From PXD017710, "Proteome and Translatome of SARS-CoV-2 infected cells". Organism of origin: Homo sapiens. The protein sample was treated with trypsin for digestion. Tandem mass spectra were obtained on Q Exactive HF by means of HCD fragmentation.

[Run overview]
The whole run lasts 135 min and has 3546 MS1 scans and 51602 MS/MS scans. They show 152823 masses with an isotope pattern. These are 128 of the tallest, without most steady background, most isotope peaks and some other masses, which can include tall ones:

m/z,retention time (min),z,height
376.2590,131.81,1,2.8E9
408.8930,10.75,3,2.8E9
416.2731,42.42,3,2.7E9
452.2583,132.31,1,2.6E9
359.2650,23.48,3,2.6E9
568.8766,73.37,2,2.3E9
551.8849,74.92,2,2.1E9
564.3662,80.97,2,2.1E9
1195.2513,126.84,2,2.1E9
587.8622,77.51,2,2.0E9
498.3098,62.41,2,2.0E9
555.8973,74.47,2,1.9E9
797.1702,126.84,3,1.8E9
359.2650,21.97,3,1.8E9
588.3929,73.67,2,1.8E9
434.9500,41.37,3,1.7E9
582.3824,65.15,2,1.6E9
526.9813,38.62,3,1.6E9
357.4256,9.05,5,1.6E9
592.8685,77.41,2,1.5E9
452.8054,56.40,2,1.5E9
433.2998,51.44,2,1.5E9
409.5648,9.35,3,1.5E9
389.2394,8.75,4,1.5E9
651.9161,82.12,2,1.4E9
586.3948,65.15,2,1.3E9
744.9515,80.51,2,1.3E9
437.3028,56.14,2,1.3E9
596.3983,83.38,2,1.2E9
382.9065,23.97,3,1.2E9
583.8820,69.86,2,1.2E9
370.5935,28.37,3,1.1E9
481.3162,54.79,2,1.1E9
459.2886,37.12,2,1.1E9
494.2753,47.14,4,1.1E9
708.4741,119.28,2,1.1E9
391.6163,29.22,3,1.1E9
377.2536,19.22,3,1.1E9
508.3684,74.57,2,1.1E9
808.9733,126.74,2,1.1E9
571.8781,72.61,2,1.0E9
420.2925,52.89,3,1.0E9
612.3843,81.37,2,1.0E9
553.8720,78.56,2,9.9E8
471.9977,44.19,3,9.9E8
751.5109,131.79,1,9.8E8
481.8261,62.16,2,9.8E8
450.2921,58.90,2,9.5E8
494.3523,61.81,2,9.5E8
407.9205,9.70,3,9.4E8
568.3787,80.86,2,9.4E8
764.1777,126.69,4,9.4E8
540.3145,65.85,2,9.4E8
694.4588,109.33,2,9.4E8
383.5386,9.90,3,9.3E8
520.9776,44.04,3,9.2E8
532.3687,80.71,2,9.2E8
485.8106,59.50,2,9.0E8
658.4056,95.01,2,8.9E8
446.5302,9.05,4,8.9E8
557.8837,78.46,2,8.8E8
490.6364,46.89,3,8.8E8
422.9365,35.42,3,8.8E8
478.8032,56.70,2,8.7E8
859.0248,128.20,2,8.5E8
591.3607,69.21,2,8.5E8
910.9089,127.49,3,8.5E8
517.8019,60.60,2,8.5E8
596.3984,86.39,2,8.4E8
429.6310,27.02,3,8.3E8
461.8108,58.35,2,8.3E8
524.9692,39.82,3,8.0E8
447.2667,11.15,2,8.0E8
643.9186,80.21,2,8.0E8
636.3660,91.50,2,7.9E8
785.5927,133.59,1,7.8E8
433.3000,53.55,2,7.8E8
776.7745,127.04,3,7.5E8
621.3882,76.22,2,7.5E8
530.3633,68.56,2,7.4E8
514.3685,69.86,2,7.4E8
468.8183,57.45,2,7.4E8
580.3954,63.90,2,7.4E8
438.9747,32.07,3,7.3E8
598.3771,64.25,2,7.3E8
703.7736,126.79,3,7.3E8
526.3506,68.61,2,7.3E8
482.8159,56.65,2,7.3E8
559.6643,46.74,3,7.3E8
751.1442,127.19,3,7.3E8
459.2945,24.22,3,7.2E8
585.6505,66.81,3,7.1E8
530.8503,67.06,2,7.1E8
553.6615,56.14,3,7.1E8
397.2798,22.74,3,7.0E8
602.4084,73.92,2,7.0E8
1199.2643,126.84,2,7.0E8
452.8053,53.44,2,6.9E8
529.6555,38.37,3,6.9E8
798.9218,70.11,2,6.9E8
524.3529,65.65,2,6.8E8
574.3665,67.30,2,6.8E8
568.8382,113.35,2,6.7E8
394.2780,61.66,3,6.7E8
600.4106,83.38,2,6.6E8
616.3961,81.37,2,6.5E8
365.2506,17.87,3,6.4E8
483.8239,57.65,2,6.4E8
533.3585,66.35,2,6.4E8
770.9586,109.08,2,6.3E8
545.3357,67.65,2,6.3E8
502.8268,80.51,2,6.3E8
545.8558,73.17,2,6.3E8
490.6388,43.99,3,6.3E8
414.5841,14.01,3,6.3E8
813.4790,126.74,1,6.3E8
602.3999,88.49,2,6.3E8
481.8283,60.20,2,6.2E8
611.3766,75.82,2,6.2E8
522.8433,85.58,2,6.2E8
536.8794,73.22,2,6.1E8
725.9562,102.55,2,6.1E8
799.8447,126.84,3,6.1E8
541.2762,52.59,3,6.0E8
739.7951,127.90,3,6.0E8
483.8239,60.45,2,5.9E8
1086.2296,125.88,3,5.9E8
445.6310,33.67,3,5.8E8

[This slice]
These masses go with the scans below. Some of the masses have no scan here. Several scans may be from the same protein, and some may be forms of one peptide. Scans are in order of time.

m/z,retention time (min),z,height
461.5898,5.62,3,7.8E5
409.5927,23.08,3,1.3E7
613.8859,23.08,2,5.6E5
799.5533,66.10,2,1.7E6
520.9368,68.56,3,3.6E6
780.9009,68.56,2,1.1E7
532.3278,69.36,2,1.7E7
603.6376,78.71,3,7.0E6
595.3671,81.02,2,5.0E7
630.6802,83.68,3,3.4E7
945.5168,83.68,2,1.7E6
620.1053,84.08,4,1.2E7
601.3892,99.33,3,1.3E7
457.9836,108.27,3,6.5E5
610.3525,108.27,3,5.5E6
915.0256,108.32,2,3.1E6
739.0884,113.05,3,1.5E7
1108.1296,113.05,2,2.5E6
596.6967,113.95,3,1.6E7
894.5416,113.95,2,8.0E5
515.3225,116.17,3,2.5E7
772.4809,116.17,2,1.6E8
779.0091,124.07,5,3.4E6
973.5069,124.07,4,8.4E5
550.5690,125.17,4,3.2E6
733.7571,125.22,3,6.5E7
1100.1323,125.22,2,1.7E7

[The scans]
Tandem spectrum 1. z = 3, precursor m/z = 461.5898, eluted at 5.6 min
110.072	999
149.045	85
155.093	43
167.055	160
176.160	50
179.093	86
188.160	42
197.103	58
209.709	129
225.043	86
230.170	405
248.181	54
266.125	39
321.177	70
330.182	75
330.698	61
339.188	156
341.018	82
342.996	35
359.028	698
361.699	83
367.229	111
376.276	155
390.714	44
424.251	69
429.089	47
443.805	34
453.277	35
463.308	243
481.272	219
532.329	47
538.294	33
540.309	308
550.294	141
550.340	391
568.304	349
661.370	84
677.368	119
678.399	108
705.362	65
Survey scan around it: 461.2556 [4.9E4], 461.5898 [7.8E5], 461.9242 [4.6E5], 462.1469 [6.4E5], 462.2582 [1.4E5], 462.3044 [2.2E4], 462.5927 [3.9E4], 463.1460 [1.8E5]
Candidate: (tmt)-HGGSHQSSK(tmt)
How sure: 0.99
Fragment ions:
376.276	y1
463.308	y2
550.340	y3
678.399	y4
367.229	b1
424.251	b2
481.272	b3
568.304	b4
705.362	b5
532.329	y3-H2O
661.370	y4-NH3
330.698	y4-H2O²⁺
550.294	b4-H2O
453.277	a3
540.309	a4
677.368	a5
266.125	int. HQ
110.072	imm(H)
230.170	tag ion

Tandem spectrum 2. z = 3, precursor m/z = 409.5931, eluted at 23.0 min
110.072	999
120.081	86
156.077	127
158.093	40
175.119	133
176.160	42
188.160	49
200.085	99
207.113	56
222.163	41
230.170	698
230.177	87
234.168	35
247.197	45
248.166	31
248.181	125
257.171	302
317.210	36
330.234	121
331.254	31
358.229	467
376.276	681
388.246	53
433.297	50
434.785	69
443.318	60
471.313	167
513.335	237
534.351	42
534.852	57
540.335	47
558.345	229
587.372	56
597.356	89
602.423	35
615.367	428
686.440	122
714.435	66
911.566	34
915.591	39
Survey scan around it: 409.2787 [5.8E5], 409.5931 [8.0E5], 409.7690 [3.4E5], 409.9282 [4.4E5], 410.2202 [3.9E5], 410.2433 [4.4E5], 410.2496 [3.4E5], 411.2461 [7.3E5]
Candidate: (tmt)-QISGVHK(tmt)
How sure: 0.99
Fragment ions:
376.276	y1
513.335	y2
257.171	y2²⁺
358.229	b1
471.313	b2
558.345	b3
615.367	b4
714.435	b5
540.335	b3-H2O
597.356	b4-H2O
330.234	a1
443.318	a2
587.372	a4
686.440	a5
110.072	imm(H)
230.170	tag ion

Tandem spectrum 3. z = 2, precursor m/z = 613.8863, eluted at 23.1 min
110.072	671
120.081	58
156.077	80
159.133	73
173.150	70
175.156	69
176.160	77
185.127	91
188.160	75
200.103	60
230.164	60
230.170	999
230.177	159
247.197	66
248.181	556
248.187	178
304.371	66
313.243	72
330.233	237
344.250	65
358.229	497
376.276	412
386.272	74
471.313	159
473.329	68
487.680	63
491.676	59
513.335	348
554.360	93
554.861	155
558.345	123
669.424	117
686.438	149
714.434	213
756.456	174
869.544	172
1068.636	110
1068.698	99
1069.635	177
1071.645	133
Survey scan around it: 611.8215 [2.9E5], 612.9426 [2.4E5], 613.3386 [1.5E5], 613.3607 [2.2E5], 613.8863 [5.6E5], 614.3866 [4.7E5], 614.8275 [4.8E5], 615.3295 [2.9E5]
The same neutral mass as scan 2, at another charge and at about the same time. Shared peaks include that scan's b1, b2, b3, b5, y1 and y2.
Candidate: (tmt)-QISGVHK(tmt)
How sure: 0.98
Fragment ions:
376.276	y1
513.335	y2
669.424	y4
756.456	y5
869.544	y6
358.229	b1
471.313	b2
558.345	b3
714.434	b5
330.233	a1
686.438	a5
110.072	imm(H)
230.170	tag ion

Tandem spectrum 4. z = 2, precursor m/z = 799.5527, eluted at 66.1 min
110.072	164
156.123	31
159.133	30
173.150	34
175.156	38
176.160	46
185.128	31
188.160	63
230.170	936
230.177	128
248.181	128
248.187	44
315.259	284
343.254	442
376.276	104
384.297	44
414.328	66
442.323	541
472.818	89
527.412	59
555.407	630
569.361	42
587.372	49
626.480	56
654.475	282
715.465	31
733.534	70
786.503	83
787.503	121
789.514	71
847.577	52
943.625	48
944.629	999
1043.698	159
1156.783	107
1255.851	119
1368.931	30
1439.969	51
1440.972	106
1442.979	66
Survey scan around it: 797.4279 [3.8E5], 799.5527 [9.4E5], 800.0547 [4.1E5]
Candidate: (tmt)-IVLVPNK(tmt)K(tmt)
How sure: 0.99
Fragment ions:
376.276	y1
733.534	y2
847.577	y3
944.629	y4
472.818	y4²⁺
1043.698	y5
1156.783	y6
1255.851	y7
343.254	b1
442.323	b2
555.407	b3
654.475	b4
315.259	a1
414.328	a2
527.412	a3
626.480	a4
569.361	int. PNK(tmt)
230.170	tag ion

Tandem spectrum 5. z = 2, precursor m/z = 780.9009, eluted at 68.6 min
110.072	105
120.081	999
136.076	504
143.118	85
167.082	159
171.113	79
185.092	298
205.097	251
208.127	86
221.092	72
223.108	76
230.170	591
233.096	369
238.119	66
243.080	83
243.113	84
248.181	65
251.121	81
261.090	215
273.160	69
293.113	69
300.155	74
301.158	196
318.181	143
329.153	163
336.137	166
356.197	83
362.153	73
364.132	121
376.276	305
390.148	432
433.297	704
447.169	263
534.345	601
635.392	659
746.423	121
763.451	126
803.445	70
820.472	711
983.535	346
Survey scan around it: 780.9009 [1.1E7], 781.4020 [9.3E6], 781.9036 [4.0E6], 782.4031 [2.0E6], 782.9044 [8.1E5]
Candidate: EMFGLYGQTTGK(tmt)
How sure: 0.99
Fragment ions:
376.276	y1
433.297	y2
534.345	y3
635.392	y4
763.451	y5
820.472	y6
983.535	y7
261.090	b2
746.423	y5-NH3
803.445	y6-NH3
243.080	b2-H2O
390.148	b3-H2O
447.169	b4-H2O
233.096	a2
143.118	int. GL-CO
171.113	int. GL
205.097	int. FG
221.092	int. YG
318.181	int. FGL
336.137	int. MFG
120.081	imm(F)
136.076	imm(Y)
230.170	tag ion

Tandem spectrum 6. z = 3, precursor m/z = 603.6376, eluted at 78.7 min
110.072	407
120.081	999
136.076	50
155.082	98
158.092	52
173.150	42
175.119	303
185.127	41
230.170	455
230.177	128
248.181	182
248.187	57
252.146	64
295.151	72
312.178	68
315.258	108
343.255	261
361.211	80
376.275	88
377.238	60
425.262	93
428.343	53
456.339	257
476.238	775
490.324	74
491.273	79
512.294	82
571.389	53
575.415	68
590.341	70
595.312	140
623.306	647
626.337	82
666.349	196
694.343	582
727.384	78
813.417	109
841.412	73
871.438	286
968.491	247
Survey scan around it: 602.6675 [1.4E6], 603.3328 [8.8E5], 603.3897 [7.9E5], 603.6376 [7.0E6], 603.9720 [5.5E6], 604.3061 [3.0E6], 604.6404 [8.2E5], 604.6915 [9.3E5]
Candidate: (tmt)-MDFAFPGSTNSLHR
How sure: 0.99
Fragment ions:
175.119	y1
312.178	y2
425.262	y3
512.294	y4
626.337	y5
727.384	y6
871.438	y8
968.491	y9
361.211	b1
476.238	b2
623.306	b3
694.343	b4
841.412	b5
158.092	y1-NH3
295.151	y2-NH3
595.312	a3
666.349	a4
813.417	a5
155.082	int. PG
110.072	imm(H)
120.081	imm(F)
230.170	tag ion

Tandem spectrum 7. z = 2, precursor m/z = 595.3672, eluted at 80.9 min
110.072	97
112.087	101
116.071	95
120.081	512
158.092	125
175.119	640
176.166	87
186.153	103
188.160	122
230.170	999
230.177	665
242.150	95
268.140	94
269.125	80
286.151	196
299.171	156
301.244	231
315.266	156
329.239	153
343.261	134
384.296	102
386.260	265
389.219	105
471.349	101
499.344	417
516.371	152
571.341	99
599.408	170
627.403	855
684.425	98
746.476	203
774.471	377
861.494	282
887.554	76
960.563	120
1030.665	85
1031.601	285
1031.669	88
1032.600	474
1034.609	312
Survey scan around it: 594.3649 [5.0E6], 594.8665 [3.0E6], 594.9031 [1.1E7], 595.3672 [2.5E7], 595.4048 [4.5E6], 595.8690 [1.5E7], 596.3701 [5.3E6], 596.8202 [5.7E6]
Candidate: (tmt)-VGLQFLQR
How sure: 0.99
Fragment ions:
175.119	y1
861.494	y7
329.239	b1
386.260	b2
499.344	b3
627.403	b4
774.471	b5
887.554	b6
158.092	y1-NH3
286.151	y2-NH3
301.244	a1
471.349	a3
599.408	a4
746.476	a5
242.150	int. LQ
299.171	int. GLQ
389.219	int. LQF
112.087	imm(R-NH3)
120.081	imm(F)
230.170	tag ion

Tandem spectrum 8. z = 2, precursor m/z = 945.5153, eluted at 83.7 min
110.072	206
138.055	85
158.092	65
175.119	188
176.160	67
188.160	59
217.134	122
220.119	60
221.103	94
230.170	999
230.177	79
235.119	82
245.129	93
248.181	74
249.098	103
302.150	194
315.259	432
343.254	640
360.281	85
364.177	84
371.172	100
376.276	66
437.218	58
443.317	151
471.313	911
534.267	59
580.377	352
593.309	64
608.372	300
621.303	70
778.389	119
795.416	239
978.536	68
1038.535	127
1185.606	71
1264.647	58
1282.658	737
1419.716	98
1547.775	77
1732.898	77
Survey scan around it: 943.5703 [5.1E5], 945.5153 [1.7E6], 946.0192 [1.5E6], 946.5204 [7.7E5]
Candidate: (tmt)-IQHPFGSVPFGYGVR
How sure: 0.99
Fragment ions:
175.119	y1
795.416	y7
1038.535	y10
1185.606	y11
593.309	y11²⁺
1282.658	y12
1419.716	y13
1547.775	y14
343.254	b1
471.313	b2
608.372	b3
158.092	y1-NH3
534.267	y5-NH3
778.389	y7-NH3
1264.647	y12-H2O
978.536	b7-H2O
315.259	a1
443.317	a2
580.377	a3
217.134	int. PF-CO
235.119	int. HP
245.129	int. PF
302.150	int. PFG
621.303	int. PFGYGV
110.072	imm(H)
230.170	tag ion

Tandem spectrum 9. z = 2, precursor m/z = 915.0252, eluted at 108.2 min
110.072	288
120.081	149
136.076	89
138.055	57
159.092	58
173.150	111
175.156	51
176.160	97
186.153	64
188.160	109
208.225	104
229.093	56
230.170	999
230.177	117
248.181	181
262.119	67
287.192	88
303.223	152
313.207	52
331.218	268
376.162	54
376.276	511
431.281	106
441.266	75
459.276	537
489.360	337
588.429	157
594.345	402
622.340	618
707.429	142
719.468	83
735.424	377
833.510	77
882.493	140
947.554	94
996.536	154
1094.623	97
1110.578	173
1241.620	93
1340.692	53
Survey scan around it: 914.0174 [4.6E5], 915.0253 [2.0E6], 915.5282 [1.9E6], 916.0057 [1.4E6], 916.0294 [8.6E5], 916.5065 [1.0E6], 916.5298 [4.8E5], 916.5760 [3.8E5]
Candidate: (tmt)-TQYIFNNMVLK(tmt)
How sure: 0.99
Fragment ions:
376.276	y1
489.360	y2
588.429	y3
719.468	y4
833.510	y5
947.554	y6
1094.623	y7
331.218	b1
459.276	b2
622.340	b3
735.424	b4
882.493	b5
996.536	b6
1110.578	b7
1241.620	b8
1340.692	b9
441.266	b2-H2O
303.223	a1
431.281	a2
594.345	a3
707.429	a4
229.093	int. NN
262.119	int. FN
376.162	int. FNN
120.081	imm(F)
136.076	imm(Y)
230.170	tag ion

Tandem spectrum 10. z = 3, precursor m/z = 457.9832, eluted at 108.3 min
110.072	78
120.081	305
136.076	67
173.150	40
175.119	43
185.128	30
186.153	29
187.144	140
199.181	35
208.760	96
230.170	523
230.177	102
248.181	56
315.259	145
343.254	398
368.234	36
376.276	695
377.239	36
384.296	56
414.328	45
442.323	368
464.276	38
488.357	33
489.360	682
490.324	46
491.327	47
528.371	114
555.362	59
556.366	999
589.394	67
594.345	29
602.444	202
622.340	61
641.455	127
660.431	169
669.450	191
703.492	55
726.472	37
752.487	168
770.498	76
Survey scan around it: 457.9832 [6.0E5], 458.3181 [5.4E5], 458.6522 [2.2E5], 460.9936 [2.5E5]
Candidate: (tmt)-LVNITIIK(tmt)
How sure: 0.80
Lower-ranked matches: (tmt)-IVNITILK(tmt) [0.20]
The sequence fits with Ile and with Leu.
Fragment ions, assuming the first:
376.276	y1
489.360	y2
602.444	y3
703.492	y4
343.254	b1
442.323	b2
556.366	b3
669.450	b4
770.498	b5
752.487	b5-H2O
315.259	a1
414.328	a2
528.371	a3
641.455	a4
230.170	tag ion

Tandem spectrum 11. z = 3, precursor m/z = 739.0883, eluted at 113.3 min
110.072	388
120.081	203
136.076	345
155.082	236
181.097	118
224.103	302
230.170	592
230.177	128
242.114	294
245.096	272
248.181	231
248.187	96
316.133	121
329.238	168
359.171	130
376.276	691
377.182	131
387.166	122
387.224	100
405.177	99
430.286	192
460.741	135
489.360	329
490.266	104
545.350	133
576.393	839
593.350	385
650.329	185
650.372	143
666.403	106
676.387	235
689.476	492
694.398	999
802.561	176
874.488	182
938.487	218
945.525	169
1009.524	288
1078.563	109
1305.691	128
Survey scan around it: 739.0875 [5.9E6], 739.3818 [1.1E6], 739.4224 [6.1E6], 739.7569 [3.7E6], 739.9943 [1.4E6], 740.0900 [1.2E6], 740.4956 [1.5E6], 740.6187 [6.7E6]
Candidate: (tmt)-VTYTPM(ox)APGSYLISIK(tmt)
How sure: 0.99
Fragment ions:
376.276	y1
489.360	y2
576.393	y3
689.476	y4
802.561	y5
329.238	b1
430.286	b2
593.350	b3
694.398	b4
938.487	b6
1009.524	b7
676.387	b4-H2O
874.488	b6-CH4SO
945.525	b7-CH4SO
666.403	a4
155.082	int. PG
224.103	int. PGS-H2O
242.114	int. PGS
245.096	int. PM(ox)
316.133	int. PM(ox)A
405.177	int. PGSY
136.076	imm(Y)
230.170	tag ion

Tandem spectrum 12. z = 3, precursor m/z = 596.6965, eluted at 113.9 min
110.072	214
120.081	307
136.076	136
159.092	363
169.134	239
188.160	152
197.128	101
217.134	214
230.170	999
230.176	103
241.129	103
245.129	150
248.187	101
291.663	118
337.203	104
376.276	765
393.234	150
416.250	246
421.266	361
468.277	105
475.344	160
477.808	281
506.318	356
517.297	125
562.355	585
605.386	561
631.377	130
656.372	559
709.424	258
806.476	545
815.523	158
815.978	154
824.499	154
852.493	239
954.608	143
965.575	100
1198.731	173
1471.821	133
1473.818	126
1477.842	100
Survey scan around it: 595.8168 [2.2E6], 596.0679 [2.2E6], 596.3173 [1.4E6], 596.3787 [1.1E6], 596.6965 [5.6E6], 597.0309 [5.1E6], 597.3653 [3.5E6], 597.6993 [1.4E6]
Candidate: (tmt)-WTRPVLPFWK(tmt)
How sure: 0.99
Fragment ions:
376.276	y1
562.355	y2
709.424	y3
806.476	y4
416.250	b1
517.297	b2
337.203	b3²⁺
656.372	b3-NH3
852.493	b5-NH3
965.575	b6-NH3
169.134	int. PV-CO
197.128	int. PV
217.134	int. PF-CO
245.129	int. PF
120.081	imm(F)
159.092	imm(W)
230.170	tag ion

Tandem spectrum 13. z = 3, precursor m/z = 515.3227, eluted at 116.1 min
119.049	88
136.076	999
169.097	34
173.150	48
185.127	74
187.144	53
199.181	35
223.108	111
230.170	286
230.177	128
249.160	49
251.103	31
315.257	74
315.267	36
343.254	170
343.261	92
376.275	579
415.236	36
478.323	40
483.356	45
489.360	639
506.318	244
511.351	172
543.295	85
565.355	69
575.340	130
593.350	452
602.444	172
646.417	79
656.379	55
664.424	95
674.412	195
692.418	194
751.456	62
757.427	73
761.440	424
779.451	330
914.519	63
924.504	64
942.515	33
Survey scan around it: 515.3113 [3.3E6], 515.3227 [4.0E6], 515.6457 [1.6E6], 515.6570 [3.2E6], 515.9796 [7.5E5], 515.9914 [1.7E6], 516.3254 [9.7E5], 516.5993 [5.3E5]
Candidate: (tmt)-LYSVSYLLK(tmt)
How sure: 0.99
Fragment ions:
376.275	y1
489.360	y2
602.444	y3
343.254	b1
506.318	b2
593.350	b3
692.418	b4
779.451	b5
942.515	b6
575.340	b3-H2O
674.412	b4-H2O
761.440	b5-H2O
924.504	b6-H2O
315.257	a1
478.323	a2
565.355	a3
664.424	a4
751.456	a5
914.519	a6
223.108	int. YS-CO
251.103	int. YS
136.076	imm(Y)
230.170	tag ion

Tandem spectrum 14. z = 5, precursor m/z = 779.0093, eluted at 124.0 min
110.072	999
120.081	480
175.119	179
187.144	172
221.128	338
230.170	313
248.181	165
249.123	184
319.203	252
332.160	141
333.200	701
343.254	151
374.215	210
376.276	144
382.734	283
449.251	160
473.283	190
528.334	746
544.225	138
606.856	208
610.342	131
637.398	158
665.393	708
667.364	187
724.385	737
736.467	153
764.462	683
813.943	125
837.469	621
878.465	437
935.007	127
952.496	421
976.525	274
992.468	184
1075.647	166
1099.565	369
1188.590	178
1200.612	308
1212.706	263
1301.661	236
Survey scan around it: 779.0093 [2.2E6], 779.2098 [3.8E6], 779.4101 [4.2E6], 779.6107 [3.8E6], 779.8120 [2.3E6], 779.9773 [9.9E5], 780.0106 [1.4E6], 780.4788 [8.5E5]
Candidate: (tmt)-LGQHVPTLHPTSEELTIAGMTFTTFDLGGHVQAR
How sure: 0.99
Fragment ions:
175.119	y1
374.215	y3
473.283	y4
610.342	y5
667.364	y6
724.385	y7
837.469	y8
952.496	y9
1099.565	y10
1200.612	y11
1301.661	y12
343.254	b1
528.334	b3
665.393	b4
333.200	b4²⁺
764.462	b5
382.734	b5²⁺
1075.647	b8
1212.706	b9
606.856	b9²⁺
813.943	b13²⁺
878.465	b14²⁺
935.007	b15²⁺
1188.590	y22-H2O²⁺
976.525	b16-H2O²⁺
637.398	a4
736.467	a5
221.128	int. TF-CO
249.123	int. TF
449.251	int. PTLH
544.225	int. PTSEE
110.072	imm(H)
120.081	imm(F)
230.170	tag ion

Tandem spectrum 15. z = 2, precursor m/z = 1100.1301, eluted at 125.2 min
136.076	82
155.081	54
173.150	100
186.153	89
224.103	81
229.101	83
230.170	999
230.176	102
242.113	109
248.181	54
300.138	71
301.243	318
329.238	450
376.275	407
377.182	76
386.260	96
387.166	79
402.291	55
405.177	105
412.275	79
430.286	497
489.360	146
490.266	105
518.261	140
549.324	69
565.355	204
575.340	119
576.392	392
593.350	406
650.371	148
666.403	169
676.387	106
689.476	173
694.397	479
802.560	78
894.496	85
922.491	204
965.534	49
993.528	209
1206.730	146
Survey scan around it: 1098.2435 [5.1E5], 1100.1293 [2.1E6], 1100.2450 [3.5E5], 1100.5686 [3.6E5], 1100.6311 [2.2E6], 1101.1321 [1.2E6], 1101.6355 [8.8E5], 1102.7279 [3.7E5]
Against scan 11, this peptide measures about 16.00 Da lighter. The peaks in common include scan 11's b2, b3, b4, y1, y2, y3, y4 and y5. Shifted by that mass: scan 11's b6 to 922.491, b7 to 993.528.
Candidate: (tmt)-VTYTPMAPGSYLISIK(tmt)
How sure: 0.99
Fragment ions:
376.275	y1
489.360	y2
576.392	y3
689.476	y4
802.560	y5
1206.730	y9
329.238	b1
430.286	b2
593.350	b3
694.397	b4
922.491	b6
993.528	b7
412.275	b2-H2O
575.340	b3-H2O
676.387	b4-H2O
301.243	a1
402.291	a2
565.355	a3
666.403	a4
894.496	a6
965.534	a7
155.081	int. PG
224.103	int. PGS-H2O
229.101	int. PM
242.113	int. PGS
300.138	int. PMA
405.177	int. PGSY
518.261	int. PGSYL
136.076	imm(Y)
230.170	tag ion

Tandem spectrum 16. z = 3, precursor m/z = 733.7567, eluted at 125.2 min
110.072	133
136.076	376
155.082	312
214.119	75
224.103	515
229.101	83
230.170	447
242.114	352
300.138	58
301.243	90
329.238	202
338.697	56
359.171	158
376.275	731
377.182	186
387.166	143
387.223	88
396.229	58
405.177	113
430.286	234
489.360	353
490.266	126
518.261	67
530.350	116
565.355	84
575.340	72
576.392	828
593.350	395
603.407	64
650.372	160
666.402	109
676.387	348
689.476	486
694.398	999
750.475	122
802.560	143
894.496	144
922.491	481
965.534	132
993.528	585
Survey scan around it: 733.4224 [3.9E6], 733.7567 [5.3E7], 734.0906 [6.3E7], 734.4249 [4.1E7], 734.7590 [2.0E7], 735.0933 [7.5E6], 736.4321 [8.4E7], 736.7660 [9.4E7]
The same neutral mass as scan 15, in a different charge state and at about the same time. Recurring here: scan 15's b4, b6, b7, y1, y2, y3, y4 and y5.
Candidate: (tmt)-VTYTPMAPGSYLISIK(tmt)
How sure: 0.99
Fragment ions:
376.275	y1
489.360	y2
576.392	y3
689.476	y4
802.560	y5
329.238	b1
430.286	b2
593.350	b3
694.398	b4
922.491	b6
993.528	b7
575.340	b3-H2O
676.387	b4-H2O
301.243	a1
565.355	a3
666.402	a4
894.496	a6
965.534	a7
155.082	int. PG
224.103	int. PGS-H2O
229.101	int. PM
242.114	int. PGS
300.138	int. PMA
405.177	int. PGSY
518.261	int. PGSYL
136.076	imm(Y)
230.170	tag ion

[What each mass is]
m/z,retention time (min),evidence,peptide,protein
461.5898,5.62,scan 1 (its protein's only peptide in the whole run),(tmt)-HGGSHQSSK(tmt),AFF4 (rests on one peptide)
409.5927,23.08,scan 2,(tmt)-QISGVHK(tmt),ITGB4
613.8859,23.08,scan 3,(tmt)-QISGVHK(tmt),ITGB4
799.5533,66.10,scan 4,(tmt)-IVLVPNK(tmt)K(tmt),CYP27A1
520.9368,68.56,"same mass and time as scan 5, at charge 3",EMFGLYGQTTGK(tmt),SAR1B
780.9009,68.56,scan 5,EMFGLYGQTTGK(tmt),SAR1B
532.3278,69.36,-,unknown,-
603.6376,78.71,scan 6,(tmt)-MDFAFPGSTNSLHR,ITGB4
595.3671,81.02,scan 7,(tmt)-VGLQFLQR,CYP27A1
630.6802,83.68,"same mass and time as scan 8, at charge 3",(tmt)-IQHPFGSVPFGYGVR,CYP27A1
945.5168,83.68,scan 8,(tmt)-IQHPFGSVPFGYGVR,CYP27A1
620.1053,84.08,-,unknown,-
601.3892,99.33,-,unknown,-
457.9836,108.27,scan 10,(tmt)-LVNITIIK(tmt) (I or L uncertain),ITGB4 (or a close relative)
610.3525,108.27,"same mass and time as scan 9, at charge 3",(tmt)-TQYIFNNMVLK(tmt),MAN2A1
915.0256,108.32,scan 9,(tmt)-TQYIFNNMVLK(tmt),MAN2A1
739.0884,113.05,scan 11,(tmt)-VTYTPM(ox)APGSYLISIK(tmt),FLNA
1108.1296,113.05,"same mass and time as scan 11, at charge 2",(tmt)-VTYTPM(ox)APGSYLISIK(tmt),FLNA
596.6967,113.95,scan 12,(tmt)-WTRPVLPFWK(tmt),CYP27A1
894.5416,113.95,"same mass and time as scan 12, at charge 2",(tmt)-WTRPVLPFWK(tmt),CYP27A1
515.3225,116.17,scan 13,(tmt)-LYSVSYLLK(tmt),FLNA
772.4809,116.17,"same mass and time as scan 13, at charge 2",(tmt)-LYSVSYLLK(tmt),FLNA
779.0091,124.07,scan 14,(tmt)-LGQHVPTLHPTSEELTIAGMTFTTFDLGGHVQAR,SAR1B
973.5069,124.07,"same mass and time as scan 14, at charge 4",(tmt)-LGQHVPTLHPTSEELTIAGMTFTTFDLGGHVQAR,SAR1B
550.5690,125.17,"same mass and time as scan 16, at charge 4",(tmt)-VTYTPMAPGSYLISIK(tmt),FLNA
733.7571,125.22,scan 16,(tmt)-VTYTPMAPGSYLISIK(tmt),FLNA
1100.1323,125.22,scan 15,(tmt)-VTYTPMAPGSYLISIK(tmt),FLNA

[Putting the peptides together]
- Scans 2, 3, 6 and 10: 3 peptides of Integrin beta-4 (ITGB4, P16144). These scans cover residues 857-863, 978-985 and 1447-1460 of its 1822 residues. 1 of the peptides could also come from a close relative.
- Scans 4, 7, 8 and 12: 4 peptides of Sterol 26-hydroxylase, mitochondrial (CYP27A1, Q02318). These scans cover residues 260-269, 460-474 and 514-529 of its 531 residues.
- Scans 5 and 14: 2 peptides of Small COPII coat GTPase SAR1B (SAR1B, Q9Y6B6). These scans cover residues 50-83 and 149-160 of its 198 residues.
- Scans 11, 13, 15 and 16: 2 peptides of Filamin-A (FLNA, P21333). These scans cover residues 2485-2500 and 2613-2621 of its 2647 residues.